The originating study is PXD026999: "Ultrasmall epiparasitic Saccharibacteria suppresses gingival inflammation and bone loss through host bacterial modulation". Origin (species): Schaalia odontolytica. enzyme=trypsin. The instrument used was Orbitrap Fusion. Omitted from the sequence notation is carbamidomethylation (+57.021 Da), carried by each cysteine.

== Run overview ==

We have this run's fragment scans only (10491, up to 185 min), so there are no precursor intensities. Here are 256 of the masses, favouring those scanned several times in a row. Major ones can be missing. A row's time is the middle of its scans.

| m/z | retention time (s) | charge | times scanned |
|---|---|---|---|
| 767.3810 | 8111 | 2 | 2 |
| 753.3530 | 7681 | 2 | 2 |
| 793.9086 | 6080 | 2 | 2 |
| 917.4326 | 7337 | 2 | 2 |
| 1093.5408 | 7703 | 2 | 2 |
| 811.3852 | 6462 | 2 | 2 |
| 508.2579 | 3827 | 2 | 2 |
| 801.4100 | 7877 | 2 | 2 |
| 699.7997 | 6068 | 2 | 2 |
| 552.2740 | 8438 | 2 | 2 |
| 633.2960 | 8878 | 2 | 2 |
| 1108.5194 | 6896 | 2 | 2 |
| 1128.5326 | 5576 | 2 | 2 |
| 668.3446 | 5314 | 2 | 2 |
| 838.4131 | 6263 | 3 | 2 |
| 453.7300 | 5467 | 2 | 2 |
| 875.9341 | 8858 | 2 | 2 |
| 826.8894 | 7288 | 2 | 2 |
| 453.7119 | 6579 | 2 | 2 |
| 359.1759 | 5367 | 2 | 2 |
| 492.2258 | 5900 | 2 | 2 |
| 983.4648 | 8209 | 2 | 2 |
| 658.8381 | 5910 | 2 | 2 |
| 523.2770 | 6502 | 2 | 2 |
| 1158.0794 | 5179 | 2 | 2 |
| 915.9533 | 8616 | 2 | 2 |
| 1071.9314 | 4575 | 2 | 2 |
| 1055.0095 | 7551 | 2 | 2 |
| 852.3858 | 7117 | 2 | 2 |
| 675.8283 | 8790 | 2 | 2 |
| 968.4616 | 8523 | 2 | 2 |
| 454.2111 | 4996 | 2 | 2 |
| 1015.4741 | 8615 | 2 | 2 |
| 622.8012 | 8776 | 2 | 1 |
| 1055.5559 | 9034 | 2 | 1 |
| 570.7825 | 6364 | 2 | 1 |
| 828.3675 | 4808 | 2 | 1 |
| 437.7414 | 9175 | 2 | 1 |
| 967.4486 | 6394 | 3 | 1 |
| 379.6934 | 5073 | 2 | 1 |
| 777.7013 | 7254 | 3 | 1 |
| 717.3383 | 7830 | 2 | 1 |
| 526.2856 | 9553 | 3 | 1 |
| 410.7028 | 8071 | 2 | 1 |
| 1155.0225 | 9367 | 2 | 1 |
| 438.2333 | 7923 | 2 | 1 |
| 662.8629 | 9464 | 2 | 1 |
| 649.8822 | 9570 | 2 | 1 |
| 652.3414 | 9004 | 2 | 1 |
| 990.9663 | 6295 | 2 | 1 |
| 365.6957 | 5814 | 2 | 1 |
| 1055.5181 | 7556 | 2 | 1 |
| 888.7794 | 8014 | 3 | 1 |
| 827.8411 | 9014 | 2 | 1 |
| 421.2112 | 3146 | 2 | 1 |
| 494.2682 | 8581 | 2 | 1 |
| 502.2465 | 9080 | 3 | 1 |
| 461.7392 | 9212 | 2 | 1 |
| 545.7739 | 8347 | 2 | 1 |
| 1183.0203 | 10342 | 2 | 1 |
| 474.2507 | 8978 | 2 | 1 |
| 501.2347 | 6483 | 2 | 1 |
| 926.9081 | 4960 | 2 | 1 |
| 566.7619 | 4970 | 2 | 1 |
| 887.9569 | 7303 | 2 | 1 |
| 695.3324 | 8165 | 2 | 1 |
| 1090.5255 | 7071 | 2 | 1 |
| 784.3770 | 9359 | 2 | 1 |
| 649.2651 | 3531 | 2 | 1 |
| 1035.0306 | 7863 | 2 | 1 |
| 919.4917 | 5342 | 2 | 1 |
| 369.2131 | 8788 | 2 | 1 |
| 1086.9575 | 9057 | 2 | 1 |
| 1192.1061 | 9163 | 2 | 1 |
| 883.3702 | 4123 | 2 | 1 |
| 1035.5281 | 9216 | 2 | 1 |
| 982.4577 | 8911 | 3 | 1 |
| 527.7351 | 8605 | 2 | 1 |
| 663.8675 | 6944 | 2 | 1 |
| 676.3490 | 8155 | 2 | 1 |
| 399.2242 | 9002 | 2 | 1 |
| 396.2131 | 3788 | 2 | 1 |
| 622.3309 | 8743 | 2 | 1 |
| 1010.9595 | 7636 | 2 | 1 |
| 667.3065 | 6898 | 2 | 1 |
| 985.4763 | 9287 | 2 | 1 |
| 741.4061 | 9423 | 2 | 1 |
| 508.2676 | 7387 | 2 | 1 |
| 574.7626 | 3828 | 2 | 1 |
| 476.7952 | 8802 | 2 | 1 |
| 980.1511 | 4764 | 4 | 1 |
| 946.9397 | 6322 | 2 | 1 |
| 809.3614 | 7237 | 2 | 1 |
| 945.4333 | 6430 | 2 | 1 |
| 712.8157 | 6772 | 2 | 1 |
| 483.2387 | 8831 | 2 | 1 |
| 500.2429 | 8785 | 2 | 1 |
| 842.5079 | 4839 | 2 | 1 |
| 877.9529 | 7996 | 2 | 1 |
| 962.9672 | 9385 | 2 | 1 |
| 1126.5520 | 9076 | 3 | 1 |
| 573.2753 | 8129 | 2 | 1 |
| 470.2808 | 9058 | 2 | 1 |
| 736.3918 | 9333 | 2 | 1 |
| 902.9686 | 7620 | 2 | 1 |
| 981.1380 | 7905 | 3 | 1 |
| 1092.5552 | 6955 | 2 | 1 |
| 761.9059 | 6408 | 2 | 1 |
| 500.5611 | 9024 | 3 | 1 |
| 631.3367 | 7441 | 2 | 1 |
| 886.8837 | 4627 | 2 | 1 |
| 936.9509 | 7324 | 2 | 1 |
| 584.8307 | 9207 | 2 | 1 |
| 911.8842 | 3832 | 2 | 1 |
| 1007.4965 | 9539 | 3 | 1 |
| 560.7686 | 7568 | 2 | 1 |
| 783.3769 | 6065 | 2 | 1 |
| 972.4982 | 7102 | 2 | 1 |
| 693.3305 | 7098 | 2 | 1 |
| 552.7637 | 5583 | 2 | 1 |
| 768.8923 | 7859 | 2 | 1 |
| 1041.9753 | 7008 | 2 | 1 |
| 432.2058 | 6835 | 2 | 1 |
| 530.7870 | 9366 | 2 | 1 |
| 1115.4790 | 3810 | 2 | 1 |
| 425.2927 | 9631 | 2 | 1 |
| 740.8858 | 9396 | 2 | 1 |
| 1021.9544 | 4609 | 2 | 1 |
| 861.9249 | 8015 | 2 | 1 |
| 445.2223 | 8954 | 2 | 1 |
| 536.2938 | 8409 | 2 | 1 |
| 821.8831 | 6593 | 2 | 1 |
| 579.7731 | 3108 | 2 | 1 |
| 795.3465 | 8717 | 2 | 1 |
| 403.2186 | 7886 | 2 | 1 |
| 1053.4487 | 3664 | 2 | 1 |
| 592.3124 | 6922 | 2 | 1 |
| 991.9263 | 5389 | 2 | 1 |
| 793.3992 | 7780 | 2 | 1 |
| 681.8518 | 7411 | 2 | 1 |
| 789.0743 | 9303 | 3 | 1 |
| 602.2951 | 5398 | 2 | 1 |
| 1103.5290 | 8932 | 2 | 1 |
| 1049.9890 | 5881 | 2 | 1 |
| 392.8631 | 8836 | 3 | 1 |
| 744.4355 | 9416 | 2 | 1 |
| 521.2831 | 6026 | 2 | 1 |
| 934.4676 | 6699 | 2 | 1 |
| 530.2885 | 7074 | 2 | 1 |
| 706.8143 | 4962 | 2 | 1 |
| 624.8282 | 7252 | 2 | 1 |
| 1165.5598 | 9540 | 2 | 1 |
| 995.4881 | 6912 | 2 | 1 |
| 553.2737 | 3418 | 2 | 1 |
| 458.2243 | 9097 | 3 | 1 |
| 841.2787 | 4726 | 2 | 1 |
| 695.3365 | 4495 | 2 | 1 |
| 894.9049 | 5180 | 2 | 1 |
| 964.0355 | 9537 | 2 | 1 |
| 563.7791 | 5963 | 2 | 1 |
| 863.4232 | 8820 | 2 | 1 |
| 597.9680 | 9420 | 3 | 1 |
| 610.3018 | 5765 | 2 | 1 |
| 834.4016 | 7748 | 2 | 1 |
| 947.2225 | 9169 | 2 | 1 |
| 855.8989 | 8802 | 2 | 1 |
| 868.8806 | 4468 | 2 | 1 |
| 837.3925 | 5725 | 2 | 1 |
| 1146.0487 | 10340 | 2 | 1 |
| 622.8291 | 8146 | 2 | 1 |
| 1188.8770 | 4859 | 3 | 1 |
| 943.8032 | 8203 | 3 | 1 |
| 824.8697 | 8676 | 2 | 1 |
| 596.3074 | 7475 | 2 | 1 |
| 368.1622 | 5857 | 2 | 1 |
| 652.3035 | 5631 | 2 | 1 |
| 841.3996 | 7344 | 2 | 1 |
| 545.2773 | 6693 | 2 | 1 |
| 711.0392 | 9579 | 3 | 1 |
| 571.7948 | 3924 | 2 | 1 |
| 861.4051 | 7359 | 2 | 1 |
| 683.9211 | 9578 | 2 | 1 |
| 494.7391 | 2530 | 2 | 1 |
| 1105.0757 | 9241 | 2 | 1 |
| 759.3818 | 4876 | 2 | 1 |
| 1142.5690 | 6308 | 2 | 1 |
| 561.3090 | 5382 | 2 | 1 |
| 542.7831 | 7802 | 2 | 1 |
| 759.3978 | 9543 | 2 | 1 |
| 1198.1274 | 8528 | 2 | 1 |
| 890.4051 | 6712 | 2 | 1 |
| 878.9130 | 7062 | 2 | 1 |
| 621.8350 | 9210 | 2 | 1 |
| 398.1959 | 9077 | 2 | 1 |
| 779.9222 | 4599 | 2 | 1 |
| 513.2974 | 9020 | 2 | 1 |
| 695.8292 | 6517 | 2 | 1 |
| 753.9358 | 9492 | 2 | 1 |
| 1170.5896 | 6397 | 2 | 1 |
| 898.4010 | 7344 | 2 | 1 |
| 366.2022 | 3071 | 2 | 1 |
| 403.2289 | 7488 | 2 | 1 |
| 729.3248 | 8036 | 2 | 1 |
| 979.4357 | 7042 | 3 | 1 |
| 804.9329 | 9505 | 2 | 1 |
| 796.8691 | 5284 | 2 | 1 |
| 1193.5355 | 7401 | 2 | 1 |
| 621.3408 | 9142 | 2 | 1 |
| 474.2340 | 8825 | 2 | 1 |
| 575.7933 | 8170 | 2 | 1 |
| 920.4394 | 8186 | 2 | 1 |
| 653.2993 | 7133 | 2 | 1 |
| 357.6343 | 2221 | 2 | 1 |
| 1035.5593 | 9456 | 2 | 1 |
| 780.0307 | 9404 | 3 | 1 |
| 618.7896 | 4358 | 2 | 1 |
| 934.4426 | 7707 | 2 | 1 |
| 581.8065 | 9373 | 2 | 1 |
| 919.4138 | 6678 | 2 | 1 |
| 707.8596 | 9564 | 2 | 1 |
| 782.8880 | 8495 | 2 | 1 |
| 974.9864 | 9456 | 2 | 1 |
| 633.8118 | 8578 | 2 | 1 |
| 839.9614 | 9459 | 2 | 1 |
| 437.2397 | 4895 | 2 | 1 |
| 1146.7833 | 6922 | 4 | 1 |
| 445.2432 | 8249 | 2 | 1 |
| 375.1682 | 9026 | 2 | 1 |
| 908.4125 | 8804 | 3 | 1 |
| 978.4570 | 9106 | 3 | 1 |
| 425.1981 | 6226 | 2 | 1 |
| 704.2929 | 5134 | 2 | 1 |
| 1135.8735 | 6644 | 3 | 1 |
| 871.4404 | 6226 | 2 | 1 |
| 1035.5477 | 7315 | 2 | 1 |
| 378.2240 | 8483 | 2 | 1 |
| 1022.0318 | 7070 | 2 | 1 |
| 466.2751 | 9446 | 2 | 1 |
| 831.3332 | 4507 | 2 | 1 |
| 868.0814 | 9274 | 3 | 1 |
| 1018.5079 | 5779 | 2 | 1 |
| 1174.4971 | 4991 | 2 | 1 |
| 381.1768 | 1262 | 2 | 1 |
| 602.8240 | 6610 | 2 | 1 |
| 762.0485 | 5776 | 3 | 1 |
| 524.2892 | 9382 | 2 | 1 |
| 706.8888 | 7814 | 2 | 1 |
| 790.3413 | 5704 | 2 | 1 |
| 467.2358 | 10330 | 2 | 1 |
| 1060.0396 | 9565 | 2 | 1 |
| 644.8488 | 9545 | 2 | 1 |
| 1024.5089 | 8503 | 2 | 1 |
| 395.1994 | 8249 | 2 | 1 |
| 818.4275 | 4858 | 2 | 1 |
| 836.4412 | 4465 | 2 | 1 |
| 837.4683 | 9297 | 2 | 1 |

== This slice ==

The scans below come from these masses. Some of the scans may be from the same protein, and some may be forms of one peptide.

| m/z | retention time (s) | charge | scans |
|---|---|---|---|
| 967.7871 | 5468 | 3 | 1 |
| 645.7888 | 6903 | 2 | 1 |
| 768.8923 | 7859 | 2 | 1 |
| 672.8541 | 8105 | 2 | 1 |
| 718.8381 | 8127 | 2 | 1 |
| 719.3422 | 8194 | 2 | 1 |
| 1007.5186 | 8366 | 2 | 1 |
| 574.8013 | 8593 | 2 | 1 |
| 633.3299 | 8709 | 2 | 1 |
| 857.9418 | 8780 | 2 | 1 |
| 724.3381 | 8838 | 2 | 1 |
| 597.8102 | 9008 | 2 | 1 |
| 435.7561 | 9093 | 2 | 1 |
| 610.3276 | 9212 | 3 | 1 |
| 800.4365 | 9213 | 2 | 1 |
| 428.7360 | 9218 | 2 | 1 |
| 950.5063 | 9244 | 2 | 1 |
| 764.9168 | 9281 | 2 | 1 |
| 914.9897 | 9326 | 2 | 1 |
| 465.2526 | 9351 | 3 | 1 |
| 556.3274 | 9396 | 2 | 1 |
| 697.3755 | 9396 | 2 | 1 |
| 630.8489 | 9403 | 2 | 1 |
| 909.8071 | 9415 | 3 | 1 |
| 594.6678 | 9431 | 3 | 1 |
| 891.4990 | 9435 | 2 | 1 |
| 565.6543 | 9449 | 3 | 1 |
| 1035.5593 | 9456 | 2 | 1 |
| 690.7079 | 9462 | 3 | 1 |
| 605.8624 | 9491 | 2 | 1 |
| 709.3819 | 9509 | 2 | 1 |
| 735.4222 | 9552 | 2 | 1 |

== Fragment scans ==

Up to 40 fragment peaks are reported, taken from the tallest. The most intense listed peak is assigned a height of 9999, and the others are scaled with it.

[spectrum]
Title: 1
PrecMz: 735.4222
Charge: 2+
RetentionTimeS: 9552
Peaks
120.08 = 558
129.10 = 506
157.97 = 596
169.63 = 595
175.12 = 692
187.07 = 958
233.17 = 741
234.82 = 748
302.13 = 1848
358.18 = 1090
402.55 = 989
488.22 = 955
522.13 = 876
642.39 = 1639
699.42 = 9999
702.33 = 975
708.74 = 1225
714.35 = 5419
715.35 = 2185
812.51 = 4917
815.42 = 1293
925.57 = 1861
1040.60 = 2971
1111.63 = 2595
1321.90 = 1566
Marked peaks: y1 175.12; y6 642.39; y7 699.42; y8 812.51; y9 925.57; y10 1040.60; y11 1111.63; int AD 187.07
Peptide candidates:
- ASTVADLIGGTPLVR (0.99)

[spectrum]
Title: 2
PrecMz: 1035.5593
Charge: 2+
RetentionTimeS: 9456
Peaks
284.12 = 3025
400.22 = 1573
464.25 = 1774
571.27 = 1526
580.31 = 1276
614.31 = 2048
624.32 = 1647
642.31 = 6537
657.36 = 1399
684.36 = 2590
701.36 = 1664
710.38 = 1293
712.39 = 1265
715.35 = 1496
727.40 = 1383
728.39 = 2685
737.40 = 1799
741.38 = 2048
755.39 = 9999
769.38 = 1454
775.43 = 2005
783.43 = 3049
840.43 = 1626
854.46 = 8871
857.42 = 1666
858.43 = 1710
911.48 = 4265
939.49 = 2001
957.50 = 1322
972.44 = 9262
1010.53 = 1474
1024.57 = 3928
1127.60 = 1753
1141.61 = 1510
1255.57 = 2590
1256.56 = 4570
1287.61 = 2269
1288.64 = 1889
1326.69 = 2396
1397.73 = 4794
Marked peaks: b7 642.31; b8 755.39; b9 854.46; b10 911.48; b11 1024.57; b15 1326.69; b16 1397.73; a7 614.31; a8 727.40
Peptide candidates:
- AAAEEGLLVGISSGAALAGTAAVA (0.90)

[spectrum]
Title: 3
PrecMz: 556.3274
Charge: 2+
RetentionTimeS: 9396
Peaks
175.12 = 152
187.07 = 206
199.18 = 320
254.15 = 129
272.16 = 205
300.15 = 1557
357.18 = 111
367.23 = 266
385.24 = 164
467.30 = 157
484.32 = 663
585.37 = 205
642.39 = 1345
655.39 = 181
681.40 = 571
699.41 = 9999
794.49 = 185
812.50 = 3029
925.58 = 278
Compared with scan 1, this peptide measures about 358.19 Da lighter. Shared peaks include that scan's y1, y6, y7, y8 and y9.
Marked peaks: y1 175.12; y4 484.32; y5 585.37; y6 642.39; y7 699.41; y8 812.50; y9 925.58; b2 187.07; b3 300.15; y4-17 467.30; y7-18 681.40; y8-18 794.49; a3 272.16
Peptide candidates:
- ADLIGGTPLVR (0.99)

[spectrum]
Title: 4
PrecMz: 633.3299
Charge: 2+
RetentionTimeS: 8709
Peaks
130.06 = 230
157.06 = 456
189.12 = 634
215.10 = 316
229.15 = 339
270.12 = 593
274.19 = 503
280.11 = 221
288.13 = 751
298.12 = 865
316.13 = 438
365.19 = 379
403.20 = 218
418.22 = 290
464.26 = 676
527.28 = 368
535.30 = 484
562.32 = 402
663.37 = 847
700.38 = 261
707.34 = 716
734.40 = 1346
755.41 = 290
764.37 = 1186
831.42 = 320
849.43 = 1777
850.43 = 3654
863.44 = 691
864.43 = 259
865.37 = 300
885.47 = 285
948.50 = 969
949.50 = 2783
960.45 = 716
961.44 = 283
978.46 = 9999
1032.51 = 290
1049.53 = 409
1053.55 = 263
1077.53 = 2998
Marked peaks: y2 189.12; b3 365.19; b4 464.26; b5 535.30; b7 707.34; b8 764.37; b9 863.44; b10 978.46; b11 1077.53; b10-18 960.45; b10-17 961.44; a11 1049.53; int VD 215.10
Peptide candidates:
- INHVAGDGVDVVA (0.99)

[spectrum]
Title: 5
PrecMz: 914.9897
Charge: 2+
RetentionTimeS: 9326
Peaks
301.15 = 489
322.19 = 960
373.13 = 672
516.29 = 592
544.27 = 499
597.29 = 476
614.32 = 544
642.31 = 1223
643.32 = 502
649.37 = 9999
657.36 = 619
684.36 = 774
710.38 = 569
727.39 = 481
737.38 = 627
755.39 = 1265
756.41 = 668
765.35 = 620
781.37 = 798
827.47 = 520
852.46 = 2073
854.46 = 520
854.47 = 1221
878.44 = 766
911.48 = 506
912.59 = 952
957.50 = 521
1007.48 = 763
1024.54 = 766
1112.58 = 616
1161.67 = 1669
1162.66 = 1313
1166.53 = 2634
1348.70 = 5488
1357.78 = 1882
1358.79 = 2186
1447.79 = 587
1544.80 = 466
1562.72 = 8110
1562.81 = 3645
Relative to scan 2, this peptide measures about 241.14 Da lighter. Recurring here: that scan's b7, b8, b9 and b10.
Marked peaks: y16 1357.78; b7 642.31; b8 755.39; b9 854.46; b10 911.48; y4-18 301.15; y12-18 957.50; b8-18 737.38; y16 isotope 1358.79
Peptide candidates:
- AAAEEGLLVGISSGAALAGTA (0.90)

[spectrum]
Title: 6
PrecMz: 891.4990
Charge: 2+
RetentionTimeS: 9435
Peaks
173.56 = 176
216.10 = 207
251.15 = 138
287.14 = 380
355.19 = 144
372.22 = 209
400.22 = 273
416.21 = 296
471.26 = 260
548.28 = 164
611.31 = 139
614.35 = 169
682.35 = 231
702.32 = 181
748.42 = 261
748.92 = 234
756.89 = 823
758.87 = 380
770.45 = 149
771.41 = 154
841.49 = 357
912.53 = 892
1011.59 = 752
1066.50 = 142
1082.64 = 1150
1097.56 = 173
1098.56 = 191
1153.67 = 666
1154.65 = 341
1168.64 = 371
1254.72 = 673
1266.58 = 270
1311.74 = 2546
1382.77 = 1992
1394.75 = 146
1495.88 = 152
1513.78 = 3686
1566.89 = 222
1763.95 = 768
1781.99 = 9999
Marked peaks: y6 614.35; y7 770.45; y8 841.49; y9 912.53; y10 1011.59; y11 1082.64; y12 1153.67; y13 1254.72; y14 1311.74; y15 1382.77; y16 1495.88; y16^2 748.42; y17 1566.89; b3 216.10; b4 287.14; b5 400.22; b6 471.26; b10 771.41; b14 1168.64; b16 1394.75; b8-18 611.31; b9-18 682.35; a5 372.22; p 1781.99
Peptide candidates:
- SGAALAGTAAVAARPELAGK (0.99)

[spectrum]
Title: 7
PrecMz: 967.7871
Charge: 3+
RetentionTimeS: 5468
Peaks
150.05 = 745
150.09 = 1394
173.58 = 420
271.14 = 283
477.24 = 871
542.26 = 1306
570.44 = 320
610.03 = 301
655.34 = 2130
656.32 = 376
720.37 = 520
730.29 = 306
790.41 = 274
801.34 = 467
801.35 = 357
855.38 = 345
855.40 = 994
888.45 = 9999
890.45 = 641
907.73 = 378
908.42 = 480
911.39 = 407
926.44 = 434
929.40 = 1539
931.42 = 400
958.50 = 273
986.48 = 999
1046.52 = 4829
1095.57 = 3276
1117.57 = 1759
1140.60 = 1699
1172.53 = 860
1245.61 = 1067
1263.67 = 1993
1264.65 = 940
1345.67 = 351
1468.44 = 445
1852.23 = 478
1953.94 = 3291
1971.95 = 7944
Marked peaks: y5 477.24; y10 888.45; y12 1046.52; y13 1117.57; y14 1245.61; y22 1971.95; y22^2 986.48; b9 801.34; b11 929.40; y22-18 1953.94; b11-18 911.39; int AQA 271.14
Peptide candidates:
- ADAGAESQAGAPGTQGSQAQAGTPAGSVGTSGR as its M+1 isotope (0.90)

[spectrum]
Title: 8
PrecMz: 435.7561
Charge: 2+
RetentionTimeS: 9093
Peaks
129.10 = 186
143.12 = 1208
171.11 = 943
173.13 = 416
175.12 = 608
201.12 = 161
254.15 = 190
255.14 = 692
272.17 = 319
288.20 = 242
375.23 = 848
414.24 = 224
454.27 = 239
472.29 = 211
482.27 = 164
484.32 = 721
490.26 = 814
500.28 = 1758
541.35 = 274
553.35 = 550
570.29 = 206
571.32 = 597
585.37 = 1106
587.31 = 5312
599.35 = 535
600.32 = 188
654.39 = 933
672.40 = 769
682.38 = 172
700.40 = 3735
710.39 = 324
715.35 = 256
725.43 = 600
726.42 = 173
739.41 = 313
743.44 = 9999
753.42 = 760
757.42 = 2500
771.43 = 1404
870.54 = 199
Marked peaks: y1 175.12; y4 484.32; y5 585.37; y6 700.40; y7 757.42; b2 171.11; y7-18 739.41; a2 143.12
Peptide candidates:
- IGDTPLVR (0.80)
- IGTDPLVR (0.15)
The fragments do not clearly separate these candidates.

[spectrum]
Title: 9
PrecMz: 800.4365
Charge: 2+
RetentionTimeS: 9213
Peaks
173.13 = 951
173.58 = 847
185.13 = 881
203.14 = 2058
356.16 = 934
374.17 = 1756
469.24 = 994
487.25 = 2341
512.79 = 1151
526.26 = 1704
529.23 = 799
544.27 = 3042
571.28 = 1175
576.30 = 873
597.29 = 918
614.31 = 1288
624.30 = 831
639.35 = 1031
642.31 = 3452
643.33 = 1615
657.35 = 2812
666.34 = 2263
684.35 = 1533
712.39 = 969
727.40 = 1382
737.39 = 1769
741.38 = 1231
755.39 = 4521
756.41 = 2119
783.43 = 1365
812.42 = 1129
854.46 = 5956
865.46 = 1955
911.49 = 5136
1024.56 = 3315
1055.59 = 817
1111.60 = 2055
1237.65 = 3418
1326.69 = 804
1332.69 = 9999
Against scan 5, this peptide measures about 229.11 Da lighter. Shared peaks include that scan's b7, b8, b9 and b10.
Marked peaks: y2 203.14; y7 576.30; b6 529.23; b7 642.31; b8 755.39; b9 854.46; b10 911.49; b11 1024.56; b12 1111.60; b15 1326.69; y2-18 185.13; b7-18 624.30; b14-18 1237.65; a7 614.31; a8 727.40
Peptide candidates:
- AAAEEGLLVGISSGAALA (0.99)

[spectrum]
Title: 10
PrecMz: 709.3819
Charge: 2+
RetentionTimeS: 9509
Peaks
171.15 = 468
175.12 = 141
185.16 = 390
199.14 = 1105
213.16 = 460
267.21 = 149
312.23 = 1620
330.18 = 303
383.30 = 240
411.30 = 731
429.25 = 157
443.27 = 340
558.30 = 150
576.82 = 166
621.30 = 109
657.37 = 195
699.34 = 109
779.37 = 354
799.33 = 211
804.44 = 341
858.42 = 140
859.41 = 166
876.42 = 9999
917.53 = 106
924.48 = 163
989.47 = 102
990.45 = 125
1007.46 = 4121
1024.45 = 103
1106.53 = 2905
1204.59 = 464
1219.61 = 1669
Marked peaks: y1 175.12; y5 621.30; y7 779.37; y8 876.42; y9 1007.46; y10 1106.53; y11 1219.61; b2 199.14; b3 312.23; b4 411.30; y8-18 858.42; a2 171.15; a4 383.30; int VI-28 185.16; int VI 213.16; int VIVM 443.27
Peptide candidates:
- VVIVMPASMSVER (0.99)

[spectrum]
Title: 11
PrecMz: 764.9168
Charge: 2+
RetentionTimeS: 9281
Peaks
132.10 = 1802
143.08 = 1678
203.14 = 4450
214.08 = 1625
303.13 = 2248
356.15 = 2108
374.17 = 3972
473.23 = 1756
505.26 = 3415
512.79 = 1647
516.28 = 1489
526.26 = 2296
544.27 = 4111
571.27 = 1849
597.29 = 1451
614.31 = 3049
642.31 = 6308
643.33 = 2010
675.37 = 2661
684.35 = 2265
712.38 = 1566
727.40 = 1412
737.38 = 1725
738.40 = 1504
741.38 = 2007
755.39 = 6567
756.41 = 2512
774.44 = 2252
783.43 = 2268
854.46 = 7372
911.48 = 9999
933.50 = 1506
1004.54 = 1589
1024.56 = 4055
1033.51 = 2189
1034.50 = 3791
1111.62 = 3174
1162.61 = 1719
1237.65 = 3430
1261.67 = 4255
Relative to scan 9, this peptide measures about 71.04 Da lighter. Shared peaks include that scan's b7, b8, b9, b10 and b11. Moved by the same mass: scan 9's y2 to 132.10 (y1 here), y7 to 505.26 (y6 here).
Marked peaks: y1 132.10; y2 203.14; y6 505.26; y8 675.37; y9 774.44; b2 143.08; b7 642.31; b8 755.39; b9 854.46; b10 911.48; b11 1024.56; b8-18 737.38; b14-18 1237.65; a7 614.31; a8 727.40; p-17^2 756.41; int SSGA 303.13
Peptide candidates:
- AAAEEGLLVGISSGAAL (0.99)

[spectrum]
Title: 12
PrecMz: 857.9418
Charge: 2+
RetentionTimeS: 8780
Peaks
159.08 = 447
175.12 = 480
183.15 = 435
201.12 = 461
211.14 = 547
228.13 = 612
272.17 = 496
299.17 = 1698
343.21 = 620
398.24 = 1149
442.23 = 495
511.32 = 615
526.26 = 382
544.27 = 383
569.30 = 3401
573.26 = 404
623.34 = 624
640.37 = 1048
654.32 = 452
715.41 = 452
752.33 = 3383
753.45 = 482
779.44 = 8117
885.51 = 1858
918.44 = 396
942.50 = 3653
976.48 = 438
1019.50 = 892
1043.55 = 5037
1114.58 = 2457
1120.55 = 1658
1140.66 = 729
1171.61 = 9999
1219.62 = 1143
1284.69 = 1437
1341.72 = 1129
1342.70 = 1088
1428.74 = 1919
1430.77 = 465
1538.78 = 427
Marked peaks: y1 175.12; y2 272.17; y3 343.21; y5 569.30; y7 779.44; y8 942.50; y9 1043.55; y10 1114.58; y11 1171.61; y12 1284.69; y13 1341.72; y14 1428.74; b2 159.08; b6 544.27; y15-18 1538.78; b6-18 526.26; b8-18 654.32; b10-18 918.44; int PL-28 183.15; int PL 211.14; int GLG 228.13; int GLGA 299.17
Peptide candidates:
- SAQSGLGATYPLPEAPR (0.99)

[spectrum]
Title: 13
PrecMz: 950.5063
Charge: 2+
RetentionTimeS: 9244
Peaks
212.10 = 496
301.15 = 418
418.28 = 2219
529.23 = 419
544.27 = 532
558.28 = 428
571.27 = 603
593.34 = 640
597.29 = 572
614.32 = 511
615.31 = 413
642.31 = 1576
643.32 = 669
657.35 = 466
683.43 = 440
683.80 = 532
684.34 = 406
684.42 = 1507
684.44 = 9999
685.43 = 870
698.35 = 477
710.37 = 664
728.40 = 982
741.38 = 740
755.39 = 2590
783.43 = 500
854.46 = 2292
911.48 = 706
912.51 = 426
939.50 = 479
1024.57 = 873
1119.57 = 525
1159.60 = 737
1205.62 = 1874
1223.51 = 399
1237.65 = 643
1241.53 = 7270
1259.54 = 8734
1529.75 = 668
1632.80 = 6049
Compared with scan 5, this peptide measures about 71.03 Da heavier. Recurring here: scan 5's b7, b8, b9 and b10.
Marked peaks: b6 529.23; b7 642.31; b8 755.39; b9 854.46; b10 911.48; b11 1024.57; y4-18 301.15; b14-18 1237.65
Peptide candidates:
- AAAEEGLLVGISSGAALAGTAA (0.90)

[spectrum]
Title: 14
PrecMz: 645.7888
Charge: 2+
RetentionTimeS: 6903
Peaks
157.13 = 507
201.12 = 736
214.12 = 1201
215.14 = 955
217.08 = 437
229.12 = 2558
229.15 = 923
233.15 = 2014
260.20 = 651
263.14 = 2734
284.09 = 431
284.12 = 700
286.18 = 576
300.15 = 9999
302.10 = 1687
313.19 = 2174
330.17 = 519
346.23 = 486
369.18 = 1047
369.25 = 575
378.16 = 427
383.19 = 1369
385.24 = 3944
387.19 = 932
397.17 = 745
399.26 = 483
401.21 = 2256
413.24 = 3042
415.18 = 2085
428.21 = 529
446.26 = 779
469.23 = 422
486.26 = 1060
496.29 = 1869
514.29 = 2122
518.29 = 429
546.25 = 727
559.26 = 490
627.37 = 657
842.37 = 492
Marked peaks: y2 263.14; y3 378.16; y5 546.25; b3 284.12; b8 842.37
Peptide candidates:
- DAPTTQMPADPF (0.80)
- none of these (0.20)

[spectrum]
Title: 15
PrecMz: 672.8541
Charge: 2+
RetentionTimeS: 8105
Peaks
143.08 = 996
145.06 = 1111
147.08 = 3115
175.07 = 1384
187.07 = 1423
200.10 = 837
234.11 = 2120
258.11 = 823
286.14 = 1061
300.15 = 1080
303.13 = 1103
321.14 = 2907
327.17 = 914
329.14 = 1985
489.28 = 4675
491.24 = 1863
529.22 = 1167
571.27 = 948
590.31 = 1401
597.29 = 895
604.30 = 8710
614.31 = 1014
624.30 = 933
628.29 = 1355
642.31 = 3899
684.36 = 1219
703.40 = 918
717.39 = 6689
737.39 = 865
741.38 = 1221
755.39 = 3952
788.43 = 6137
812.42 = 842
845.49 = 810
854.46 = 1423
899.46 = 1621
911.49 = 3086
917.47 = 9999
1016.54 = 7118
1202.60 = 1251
Compared with scan 11, the neutral mass is about 184.13 Da lighter. The peaks in common include scan 11's b2, b7, b8, b9 and b10. Shifted by that mass: that scan's y6 to 321.14 (y4 here), y8 to 491.24 (y6 here), y9 to 590.31 (y7 here).
Marked peaks: y2 147.08; y3 234.11; y4 321.14; y6 491.24; y7 590.31; y8 703.40; b2 143.08; b6 529.22; b7 642.31; b8 755.39; b9 854.46; b10 911.49; y4-18 303.13; b7-18 624.30; b8-18 737.39; a7 614.31; int EGL 300.15
Peptide candidates:
- AAAEEGLLVGISSGA (0.99)

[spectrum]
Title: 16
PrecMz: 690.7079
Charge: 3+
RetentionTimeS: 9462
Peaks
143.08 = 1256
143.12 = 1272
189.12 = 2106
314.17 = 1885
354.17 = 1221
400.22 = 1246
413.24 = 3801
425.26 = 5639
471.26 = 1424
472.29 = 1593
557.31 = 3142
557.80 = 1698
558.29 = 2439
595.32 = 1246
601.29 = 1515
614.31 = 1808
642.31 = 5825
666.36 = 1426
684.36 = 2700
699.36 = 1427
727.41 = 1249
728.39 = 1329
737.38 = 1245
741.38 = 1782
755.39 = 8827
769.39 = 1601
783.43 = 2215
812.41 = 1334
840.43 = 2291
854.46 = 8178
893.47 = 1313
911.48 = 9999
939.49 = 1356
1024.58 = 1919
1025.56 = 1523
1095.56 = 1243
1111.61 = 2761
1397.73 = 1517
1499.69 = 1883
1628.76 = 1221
Same neutral mass as scan 2, in a different charge state and at about the same time. Shared peaks include scan 2's b7, b8, b9, b10, b11 and b16.
Marked peaks: y2 189.12; b2 143.08; b7 642.31; b8 755.39; b9 854.46; b10 911.48; b11 1024.58; b12 1111.61; b16 1397.73; b8-18 737.38; b10-18 893.47; a7 614.31; int EGLL 413.24
Peptide candidates:
- AAAEEGLLVGISSGAALAGTAAVA (0.90)

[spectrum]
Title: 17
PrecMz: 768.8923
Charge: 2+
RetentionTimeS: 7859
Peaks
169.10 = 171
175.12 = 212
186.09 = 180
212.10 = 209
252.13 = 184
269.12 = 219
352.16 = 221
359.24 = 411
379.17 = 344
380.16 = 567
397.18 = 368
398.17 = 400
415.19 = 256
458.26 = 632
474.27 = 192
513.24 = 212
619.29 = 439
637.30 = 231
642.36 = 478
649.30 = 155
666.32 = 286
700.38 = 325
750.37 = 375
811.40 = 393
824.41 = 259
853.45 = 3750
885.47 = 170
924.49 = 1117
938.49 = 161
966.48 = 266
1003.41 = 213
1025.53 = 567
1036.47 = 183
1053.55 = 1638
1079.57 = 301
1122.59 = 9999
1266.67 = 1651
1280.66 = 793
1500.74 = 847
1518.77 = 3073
Marked peaks: y1 175.12; y3 359.24; y4 474.27; y6 642.36; y8 853.45; y9 924.49; y10 1025.53; y11 1122.59; y13 1280.66; b2 186.09; b5 415.19; b5-18 397.18; b5-17 398.17; b8-18 666.32; int AP 169.10; int PN 212.10
Peptide candidates:
- QGAGTPTAPNPADAIR (0.99)

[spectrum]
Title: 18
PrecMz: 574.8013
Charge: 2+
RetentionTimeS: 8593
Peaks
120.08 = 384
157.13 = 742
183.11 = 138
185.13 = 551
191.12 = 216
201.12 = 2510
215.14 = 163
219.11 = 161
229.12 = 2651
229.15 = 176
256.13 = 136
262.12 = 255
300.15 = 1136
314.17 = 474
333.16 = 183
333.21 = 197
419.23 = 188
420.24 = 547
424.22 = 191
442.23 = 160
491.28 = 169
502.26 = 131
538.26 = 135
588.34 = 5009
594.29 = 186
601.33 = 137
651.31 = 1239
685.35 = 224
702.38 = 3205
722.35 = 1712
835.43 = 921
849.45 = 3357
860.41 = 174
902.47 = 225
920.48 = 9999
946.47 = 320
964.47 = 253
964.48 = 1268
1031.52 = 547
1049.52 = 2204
Marked peaks: y3 333.21; y4 420.24; y5 491.28; y6 588.34; y7 702.38; y8 849.45; y9 920.48; y10 1049.52; b2 229.12; b3 300.15; y2-17 229.15; y7-17 685.35; y9-18 902.47; y10-18 1031.52; a2 201.12; int AF-28 191.12; int AF 219.11; int PAS 256.13; int FN 262.12; int AFN 333.16; int PASSV 442.23; immonium F 120.08
Peptide candidates:
- VEAFNPASSVK (0.99)

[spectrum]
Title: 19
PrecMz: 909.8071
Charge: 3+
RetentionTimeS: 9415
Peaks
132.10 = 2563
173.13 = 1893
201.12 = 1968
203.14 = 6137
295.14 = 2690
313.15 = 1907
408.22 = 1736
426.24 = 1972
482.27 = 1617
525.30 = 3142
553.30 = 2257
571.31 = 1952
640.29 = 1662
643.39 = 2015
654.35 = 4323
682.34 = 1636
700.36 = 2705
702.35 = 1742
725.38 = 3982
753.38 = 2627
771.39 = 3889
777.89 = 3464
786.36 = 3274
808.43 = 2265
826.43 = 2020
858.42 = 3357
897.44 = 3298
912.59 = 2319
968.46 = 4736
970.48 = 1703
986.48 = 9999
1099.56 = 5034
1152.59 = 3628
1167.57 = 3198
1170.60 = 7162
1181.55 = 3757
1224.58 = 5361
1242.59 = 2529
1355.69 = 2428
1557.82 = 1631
Marked peaks: y1 132.10; y2 203.14; y17 1557.82; b2 201.12; b6 571.31; b8 771.39; b9 858.42; b11 986.48; b12 1099.56; b13 1170.60; b5-18 482.27; b6-18 553.30; b7-18 682.34; b8-18 753.38; b10-18 897.44; b11-18 968.46; b13-18 1152.59; a2 173.13; int PGGT 313.15; int PGGTI 426.24; int PGGTIV 525.30
Peptide candidates:
- SIIDAAEASGALAPGGTIVEATSGNTGIAL (0.90)

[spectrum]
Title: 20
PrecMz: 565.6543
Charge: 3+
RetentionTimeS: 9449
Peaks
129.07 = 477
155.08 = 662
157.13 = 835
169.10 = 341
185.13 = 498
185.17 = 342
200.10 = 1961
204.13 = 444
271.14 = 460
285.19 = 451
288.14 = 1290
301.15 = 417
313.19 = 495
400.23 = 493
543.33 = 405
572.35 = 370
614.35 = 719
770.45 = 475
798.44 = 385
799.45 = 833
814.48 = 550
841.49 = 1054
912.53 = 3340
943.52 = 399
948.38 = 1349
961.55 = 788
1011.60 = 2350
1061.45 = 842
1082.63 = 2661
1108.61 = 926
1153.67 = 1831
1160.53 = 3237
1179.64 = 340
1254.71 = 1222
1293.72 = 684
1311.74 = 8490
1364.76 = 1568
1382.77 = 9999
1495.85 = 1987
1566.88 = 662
Relative to scan 6, the neutral mass is about 87.04 Da lighter. Shared peaks include that scan's y10, y11, y12, y13, y14, y15, y16 and y17.
Marked peaks: y2 204.13; y6 614.35; y7 770.45; y8 841.49; y9 912.53; y10 1011.60; y11 1082.63; y12 1153.67; y13 1254.71; y14 1311.74; y15 1382.77; y16 1495.85; y17 1566.88; b2 129.07; b3 200.10; b4 313.19; y14-18 1293.72; y15-18 1364.76; a4 285.19; int AL-28 157.13; int AL 185.13; int AGTA 301.15
Peptide candidates:
- GAALAGTAAVAARPELAGK (0.99)

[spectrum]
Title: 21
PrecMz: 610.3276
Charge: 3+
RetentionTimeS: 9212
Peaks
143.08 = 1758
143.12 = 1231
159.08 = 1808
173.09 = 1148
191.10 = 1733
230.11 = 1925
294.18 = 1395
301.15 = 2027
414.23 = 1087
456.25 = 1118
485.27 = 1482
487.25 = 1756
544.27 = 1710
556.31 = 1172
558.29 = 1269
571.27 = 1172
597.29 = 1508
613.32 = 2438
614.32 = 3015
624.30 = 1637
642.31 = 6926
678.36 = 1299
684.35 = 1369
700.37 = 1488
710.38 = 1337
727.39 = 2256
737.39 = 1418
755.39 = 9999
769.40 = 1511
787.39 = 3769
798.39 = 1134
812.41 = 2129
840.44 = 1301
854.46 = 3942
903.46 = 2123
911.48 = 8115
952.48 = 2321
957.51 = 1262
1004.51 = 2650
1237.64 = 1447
The same neutral mass as scan 5, in a different charge state, but 2 min earlier. The peaks in common include that scan's b7, b8, b9 and b10.
Marked peaks: y2 191.10; b2 143.08; b7 642.31; b8 755.39; b9 854.46; b10 911.48; y2-18 173.09; y3-18 230.11; y4-18 301.15; y5-18 414.23; y6-18 485.27; y7-18 556.31; y9-18 700.37; y10-18 787.39; y12-18 957.51; b7-18 624.30; b8-18 737.39; b14-18 1237.64; a7 614.32; a8 727.39; int GT 159.08
Peptide candidates:
- AAAEEGLLVGISSGAALAGTA (0.90)

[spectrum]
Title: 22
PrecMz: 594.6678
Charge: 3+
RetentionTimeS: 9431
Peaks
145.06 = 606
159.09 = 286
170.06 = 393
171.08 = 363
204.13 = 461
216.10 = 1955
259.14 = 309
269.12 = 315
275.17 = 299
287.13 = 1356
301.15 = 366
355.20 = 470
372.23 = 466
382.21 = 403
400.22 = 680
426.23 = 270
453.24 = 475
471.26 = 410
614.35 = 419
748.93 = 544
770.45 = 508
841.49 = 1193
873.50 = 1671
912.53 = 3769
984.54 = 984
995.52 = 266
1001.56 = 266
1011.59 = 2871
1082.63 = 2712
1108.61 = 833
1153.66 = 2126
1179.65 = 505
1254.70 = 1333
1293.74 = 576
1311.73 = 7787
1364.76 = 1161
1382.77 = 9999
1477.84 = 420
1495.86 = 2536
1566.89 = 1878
The same neutral mass as scan 6, in a different charge state and at about the same time. The peaks in common include scan 6's y9, y10, y11, y12, y14, y15, y16 and y17.
Marked peaks: y2 204.13; y3 275.17; y6 614.35; y7 770.45; y8 841.49; y9 912.53; y10 1011.59; y11 1082.63; y12 1153.66; y14 1311.73; y15 1382.77; y16 1495.86; y17 1566.89; b2 145.06; b3 216.10; b4 287.13; b5 400.22; b6 471.26; y14-18 1293.74; y15-18 1364.76; y16-18 1477.84; b4-18 269.12; b5-18 382.21; b6-18 453.24; a4 259.14; int AGTA 301.15
Peptide candidates:
- SGAALAGTAAVAARPELAGK (0.99)

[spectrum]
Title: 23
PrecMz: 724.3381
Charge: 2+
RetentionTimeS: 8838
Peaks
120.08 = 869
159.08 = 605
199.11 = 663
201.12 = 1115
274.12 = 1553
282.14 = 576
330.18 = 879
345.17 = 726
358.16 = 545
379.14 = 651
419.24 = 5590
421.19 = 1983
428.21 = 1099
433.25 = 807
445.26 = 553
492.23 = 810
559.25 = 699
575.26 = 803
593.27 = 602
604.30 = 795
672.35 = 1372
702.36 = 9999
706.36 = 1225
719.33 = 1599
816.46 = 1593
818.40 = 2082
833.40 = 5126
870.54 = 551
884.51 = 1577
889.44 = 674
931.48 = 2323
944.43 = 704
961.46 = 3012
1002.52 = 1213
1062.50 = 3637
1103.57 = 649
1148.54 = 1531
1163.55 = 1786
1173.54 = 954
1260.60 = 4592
Marked peaks: y3 419.24; y6 702.36; y7 833.40; y8 961.46; y9 1062.50; y10 1163.55; y11 1260.60; y8-17 944.43; a2 159.08; int PT 199.11; int PTTQ 428.21; int PTTQM 559.25; immonium F 120.08
Peptide candidates:
- DAPTTQMPADPFR as its M+1 isotope (0.99)

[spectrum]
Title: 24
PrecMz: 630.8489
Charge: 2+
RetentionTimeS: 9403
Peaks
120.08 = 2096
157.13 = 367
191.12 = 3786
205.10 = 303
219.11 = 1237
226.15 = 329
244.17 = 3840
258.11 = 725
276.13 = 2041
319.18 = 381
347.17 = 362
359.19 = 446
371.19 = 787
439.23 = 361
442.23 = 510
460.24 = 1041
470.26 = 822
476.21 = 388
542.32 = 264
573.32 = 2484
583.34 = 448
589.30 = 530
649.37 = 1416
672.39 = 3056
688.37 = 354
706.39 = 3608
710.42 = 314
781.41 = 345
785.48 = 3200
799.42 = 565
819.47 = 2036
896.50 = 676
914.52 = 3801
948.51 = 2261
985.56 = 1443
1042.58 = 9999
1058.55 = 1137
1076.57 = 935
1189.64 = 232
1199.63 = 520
Marked peaks: y2 244.17; y3 359.19; y4 460.24; y5 573.32; y6 672.39; y7 785.48; y8 914.52; y9 985.56; y10 1042.58; y11 1189.64; b2 219.11; b3 276.13; b4 347.17; b5 476.21; b6 589.30; b7 688.37; y2-18 226.15; y4-18 442.23; y8-18 896.50; a2 191.12; a4 319.18; int FG 205.10; int GAE 258.11; int GAEL 371.19; immonium F 120.08
Peptide candidates:
- AFGAELVLTDPK (0.99)

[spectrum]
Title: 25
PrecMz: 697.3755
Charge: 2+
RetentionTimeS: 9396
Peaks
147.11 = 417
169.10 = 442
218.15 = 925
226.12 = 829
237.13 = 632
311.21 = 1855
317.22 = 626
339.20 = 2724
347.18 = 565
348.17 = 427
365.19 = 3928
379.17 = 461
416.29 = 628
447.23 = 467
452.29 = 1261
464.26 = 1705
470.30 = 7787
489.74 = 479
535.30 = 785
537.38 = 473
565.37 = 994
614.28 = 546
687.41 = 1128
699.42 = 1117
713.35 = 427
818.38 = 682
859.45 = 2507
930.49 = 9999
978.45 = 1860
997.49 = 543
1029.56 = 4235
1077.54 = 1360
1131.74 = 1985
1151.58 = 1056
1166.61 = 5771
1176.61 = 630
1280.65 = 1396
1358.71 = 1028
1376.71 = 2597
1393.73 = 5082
Compared with scan 4, this peptide measures about 128.09 Da heavier. Shared peaks include that scan's b3, b4, b5, b10 and b11. Moved by the same mass: scan 4's y2 to 317.22 (y3 here).
Marked peaks: y1 147.11; y2 218.15; y3 317.22; y4 416.29; y7 687.41; y9 859.45; y10 930.49; y11 1029.56; y12 1166.61; y13 1280.65; b3 365.19; b4 464.26; b5 535.30; b10 978.45; b10^2 489.74; b11 1077.54; b12 1176.61; b3-18 347.18; b3-17 348.17; b4-17 447.23; p 1393.73; int HV 237.13
Peptide candidates:
- INHVAGDGVDVVAK (0.99)

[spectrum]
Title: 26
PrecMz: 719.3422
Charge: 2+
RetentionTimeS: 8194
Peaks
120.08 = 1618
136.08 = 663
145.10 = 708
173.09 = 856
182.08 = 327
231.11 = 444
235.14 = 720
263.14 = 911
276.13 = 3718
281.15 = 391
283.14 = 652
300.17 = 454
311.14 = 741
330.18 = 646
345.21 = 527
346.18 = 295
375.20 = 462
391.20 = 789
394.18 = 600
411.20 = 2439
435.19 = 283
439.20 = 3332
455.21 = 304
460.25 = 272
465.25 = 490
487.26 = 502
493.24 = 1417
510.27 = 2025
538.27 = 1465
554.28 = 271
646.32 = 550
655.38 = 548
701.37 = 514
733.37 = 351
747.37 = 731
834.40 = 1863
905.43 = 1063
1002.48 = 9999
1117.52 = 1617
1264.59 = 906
Marked peaks: y4 460.25; y6 646.32; y7 747.37; y8 834.40; y9 905.43; y10 1002.48; y11 1117.52; y12 1264.59; b2 173.09; b4 435.19; a2 145.10; immonium F 120.08
Peptide candidates:
- TAFDPASTGESTPR as its M+1 isotope (0.99)

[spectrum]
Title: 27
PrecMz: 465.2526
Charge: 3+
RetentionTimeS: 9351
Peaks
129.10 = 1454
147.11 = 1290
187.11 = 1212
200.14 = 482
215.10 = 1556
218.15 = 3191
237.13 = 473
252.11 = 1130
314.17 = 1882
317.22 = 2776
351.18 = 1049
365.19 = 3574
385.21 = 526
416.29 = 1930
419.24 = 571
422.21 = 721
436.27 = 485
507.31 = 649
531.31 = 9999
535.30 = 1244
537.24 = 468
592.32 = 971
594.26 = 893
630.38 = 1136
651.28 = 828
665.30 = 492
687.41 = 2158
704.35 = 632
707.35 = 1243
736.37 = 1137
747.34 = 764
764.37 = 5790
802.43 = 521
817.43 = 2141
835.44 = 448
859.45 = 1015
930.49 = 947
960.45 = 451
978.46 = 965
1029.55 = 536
The same neutral mass as scan 25, at another charge. Shared peaks include that scan's y1, y2, y3, y4, y7, y9, y10 and y11.
Marked peaks: y1 147.11; y2 218.15; y3 317.22; y4 416.29; y5 531.31; y6 630.38; y7 687.41; y8 802.43; y9 859.45; y10 930.49; y11 1029.55; b3 365.19; b5 535.30; b6 592.32; b7 707.35; b8 764.37; b10 978.46; y1-18 129.10; b8-17 747.34; b10-18 960.45; a2 200.14; a5 507.31; a8 736.37; int VD-28 187.11; int VD 215.10; int HV 237.13; int NH 252.11; int VDV 314.17; int NHV 351.18; int DVVA 385.21; int NHVA 422.21
Peptide candidates:
- INHVAGDGVDVVAK (0.99)

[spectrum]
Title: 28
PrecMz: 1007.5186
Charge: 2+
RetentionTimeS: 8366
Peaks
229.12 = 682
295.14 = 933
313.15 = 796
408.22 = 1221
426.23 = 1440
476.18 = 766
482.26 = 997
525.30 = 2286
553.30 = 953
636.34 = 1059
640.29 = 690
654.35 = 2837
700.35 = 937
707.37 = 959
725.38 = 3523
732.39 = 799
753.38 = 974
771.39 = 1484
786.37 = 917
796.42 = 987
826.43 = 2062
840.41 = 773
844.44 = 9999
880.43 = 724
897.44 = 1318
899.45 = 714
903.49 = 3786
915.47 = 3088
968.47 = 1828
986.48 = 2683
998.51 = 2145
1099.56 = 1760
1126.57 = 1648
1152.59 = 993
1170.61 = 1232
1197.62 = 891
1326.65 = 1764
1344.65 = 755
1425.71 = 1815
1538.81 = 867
Relative to scan 19, this peptide measures about 713.38 Da lighter. The peaks in common include scan 19's b8, b11, b12 and b13. Moved by the same mass: scan 19's y17 to 844.44 (y9 here).
Marked peaks: y9 844.44; y10 915.47; b7 700.35; b8 771.39; b11 986.48; b12 1099.56; b13 1170.61; y9-18 826.43; y16-18 1425.71; b5-18 482.26; b6-18 553.30; b8-18 753.38; b9-18 840.41; b10-18 897.44; b11-18 968.47; b13-18 1152.59; p-18^2 998.51; int ID 229.12; int PGGT 313.15; int PGGTI 426.23; int PGGTIV 525.30
Peptide candidates:
- SIIDAAEASGALAPGGTIVEAT (0.60)
- none of these (0.40)

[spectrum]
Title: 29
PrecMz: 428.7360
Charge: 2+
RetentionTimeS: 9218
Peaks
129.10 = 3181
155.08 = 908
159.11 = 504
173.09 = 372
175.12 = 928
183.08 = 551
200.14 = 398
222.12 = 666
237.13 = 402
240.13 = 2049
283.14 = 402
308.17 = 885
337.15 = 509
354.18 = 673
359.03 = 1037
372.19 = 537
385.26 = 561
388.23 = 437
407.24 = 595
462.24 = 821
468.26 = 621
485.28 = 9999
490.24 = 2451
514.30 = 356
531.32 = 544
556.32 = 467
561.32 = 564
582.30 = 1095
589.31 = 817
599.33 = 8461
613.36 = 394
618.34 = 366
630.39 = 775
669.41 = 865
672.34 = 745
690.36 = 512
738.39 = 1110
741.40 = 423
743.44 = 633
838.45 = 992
Marked peaks: y1 175.12; y3 388.23; y4 485.28; y5 599.33; b3 372.19; y4-17 468.26; y5-17 582.30; b2-18 240.13; b3-18 354.18; b5-18^2 283.14
Peptide candidates:
- EKNPNVR (0.95)

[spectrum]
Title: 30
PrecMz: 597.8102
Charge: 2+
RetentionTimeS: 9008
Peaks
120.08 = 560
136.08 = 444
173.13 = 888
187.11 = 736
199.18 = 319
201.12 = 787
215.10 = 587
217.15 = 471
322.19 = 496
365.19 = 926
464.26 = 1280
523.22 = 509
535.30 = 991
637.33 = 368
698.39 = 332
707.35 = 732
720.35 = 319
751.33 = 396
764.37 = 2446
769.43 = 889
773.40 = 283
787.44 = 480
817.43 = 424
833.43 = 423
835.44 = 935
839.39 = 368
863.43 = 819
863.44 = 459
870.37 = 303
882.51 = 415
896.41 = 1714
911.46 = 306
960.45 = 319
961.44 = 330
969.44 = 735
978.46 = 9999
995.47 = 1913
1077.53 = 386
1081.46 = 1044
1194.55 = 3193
Compared with scan 4, the neutral mass is about 71.04 Da lighter. Shared peaks include scan 4's b3, b4, b5, b7, b8, b9, b10 and b11.
Marked peaks: y2 217.15; b3 365.19; b4 464.26; b5 535.30; b7 707.35; b8 764.37; b9 863.44; b10 978.46; b11 1077.53; b10-18 960.45; b10-17 961.44; a9 835.44; int VD-28 187.11; int VD 215.10
Peptide candidates:
- INHVAGDGVDVV (0.99)

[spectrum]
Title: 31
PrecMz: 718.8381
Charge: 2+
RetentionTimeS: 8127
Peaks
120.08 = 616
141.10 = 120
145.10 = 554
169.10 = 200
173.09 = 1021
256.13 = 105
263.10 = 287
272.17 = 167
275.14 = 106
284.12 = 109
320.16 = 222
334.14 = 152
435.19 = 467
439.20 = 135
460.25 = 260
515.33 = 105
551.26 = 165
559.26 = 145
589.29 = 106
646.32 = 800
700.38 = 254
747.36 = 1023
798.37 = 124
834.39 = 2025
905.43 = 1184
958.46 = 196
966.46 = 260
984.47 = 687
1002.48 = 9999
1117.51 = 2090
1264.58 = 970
Marked peaks: y2 272.17; y4 460.25; y5 589.29; y6 646.32; y7 747.36; y8 834.39; y9 905.43; y10 1002.48; y11 1117.51; y11^2 559.26; y12 1264.58; b2 173.09; b3 320.16; b4 435.19; y10-18 984.47; a2 145.10; int PA-28 141.10; int PA 169.10; int PAS 256.13; int FD 263.10; int DPA 284.12; int AFD 334.14; immonium F 120.08
Peptide candidates:
- TAFDPASTGESTPR (0.99)

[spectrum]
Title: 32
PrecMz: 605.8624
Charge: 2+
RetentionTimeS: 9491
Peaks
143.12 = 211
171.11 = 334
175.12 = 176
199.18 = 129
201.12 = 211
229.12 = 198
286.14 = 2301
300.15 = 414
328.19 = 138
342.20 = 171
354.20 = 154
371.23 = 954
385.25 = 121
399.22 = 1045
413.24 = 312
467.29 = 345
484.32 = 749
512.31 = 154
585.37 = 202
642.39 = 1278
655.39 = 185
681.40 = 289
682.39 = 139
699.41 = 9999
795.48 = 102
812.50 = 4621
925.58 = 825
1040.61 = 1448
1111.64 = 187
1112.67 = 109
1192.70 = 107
Relative to scan 3, the neutral mass is about 99.07 Da heavier. Recurring here: scan 3's y1, y4, y5, y6, y7, y8 and y9. Moved by the same mass: that scan's b2 to 286.14 (b3 here), b3 to 399.22 (b4 here).
Marked peaks: y1 175.12; y4 484.32; y5 585.37; y6 642.39; y7 699.41; y8 812.50; y9 925.58; y10 1040.61; y11 1111.64; b2 171.11; b3 286.14; b4 399.22; b5 512.31; y4-17 467.29; y7-18 681.40; y7-17 682.39; a2 143.12; a4 371.23; int DL-28 201.12; int DL 229.12; int ADL 300.15; int DLI 342.20; int ADLI 413.24
Peptide candidates:
- VADLIGGTPLVR (0.99)

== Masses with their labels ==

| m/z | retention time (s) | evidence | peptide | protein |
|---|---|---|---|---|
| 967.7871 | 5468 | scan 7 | ADAGAESQAGAPGTQGSQAQAGTPAGSVGTSGR as its M+1 isotope | Uncharacterized protein (A0A0V8RS20) |
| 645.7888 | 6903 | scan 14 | DAPTTQMPADPF (uncertain) | Uncharacterized protein (A0A0V8RS20), if the peptide is right |
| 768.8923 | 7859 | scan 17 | QGAGTPTAPNPADAIR | Uncharacterized protein (A0A0V8RS20) |
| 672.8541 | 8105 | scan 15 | AAAEEGLLVGISSGA | cysK |
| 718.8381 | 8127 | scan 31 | TAFDPASTGESTPR | Uncharacterized protein (A0A0V8RS20) |
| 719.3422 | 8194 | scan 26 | TAFDPASTGESTPR as its M+1 isotope | Uncharacterized protein (A0A0V8RS20) |
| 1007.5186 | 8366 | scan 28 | SIIDAAEASGALAPGGTIVEAT (uncertain) | cysK, if the peptide is right |
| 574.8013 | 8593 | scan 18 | VEAFNPASSVK | cysK |
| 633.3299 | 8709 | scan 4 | INHVAGDGVDVVA | cysK |
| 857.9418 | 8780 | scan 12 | SAQSGLGATYPLPEAPR | Uncharacterized protein (A0A0V8RS20) |
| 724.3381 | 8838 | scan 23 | DAPTTQMPADPFR as its M+1 isotope | Uncharacterized protein (A0A0V8RS20) |
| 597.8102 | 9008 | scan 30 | INHVAGDGVDVV | cysK |
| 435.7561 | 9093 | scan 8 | IGDTPLVR (uncertain) | a variant or close relative of cysK, if the peptide is right |
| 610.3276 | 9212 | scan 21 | AAAEEGLLVGISSGAALAGTA | cysK |
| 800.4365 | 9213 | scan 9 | AAAEEGLLVGISSGAALA | cysK |
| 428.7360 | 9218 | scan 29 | EKNPNVR | cysK |
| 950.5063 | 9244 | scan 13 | AAAEEGLLVGISSGAALAGTAA | cysK |
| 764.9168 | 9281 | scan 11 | AAAEEGLLVGISSGAAL | cysK |
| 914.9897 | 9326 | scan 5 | AAAEEGLLVGISSGAALAGTA | cysK |
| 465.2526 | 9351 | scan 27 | INHVAGDGVDVVAK | cysK |
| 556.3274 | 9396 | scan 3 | ADLIGGTPLVR | cysK |
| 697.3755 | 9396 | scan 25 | INHVAGDGVDVVAK | cysK |
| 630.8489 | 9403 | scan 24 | AFGAELVLTDPK | cysK |
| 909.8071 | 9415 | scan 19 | SIIDAAEASGALAPGGTIVEATSGNTGIAL | cysK |
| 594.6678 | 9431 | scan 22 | SGAALAGTAAVAARPELAGK | cysK |
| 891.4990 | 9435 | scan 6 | SGAALAGTAAVAARPELAGK | cysK |
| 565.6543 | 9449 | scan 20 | GAALAGTAAVAARPELAGK | cysK |
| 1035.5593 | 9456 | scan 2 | AAAEEGLLVGISSGAALAGTAAVA | cysK |
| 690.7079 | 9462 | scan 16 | AAAEEGLLVGISSGAALAGTAAVA | cysK |
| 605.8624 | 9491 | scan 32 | VADLIGGTPLVR | cysK |
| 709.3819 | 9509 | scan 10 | VVIVMPASMSVER | cysK |
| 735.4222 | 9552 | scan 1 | ASTVADLIGGTPLVR | cysK |

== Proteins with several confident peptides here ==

- Scans 1, 2, 3, 4, 5, 6, 9, 10, 11, 13, 15, 16, 18, 19, 20, 21, 22, 24, 25, 27, 29, 30 and 32: 19 peptides of Cysteine synthase (cysK, A0A2I1I0L8). These scans cover residues 5-44, 50-79, 90-102, 108-119, 192-198 and 255-286 of its 310 residues. Scans 8 and 28 may belong here too.
- Scans 7, 12, 17, 23, 26 and 31: 5 peptides of Uncharacterized protein (APY09_04910, A0A0V8RS20). These scans cover residues 54-113, 139-155 and 218-233 of its 235 residues. Scan 14 may belong here too.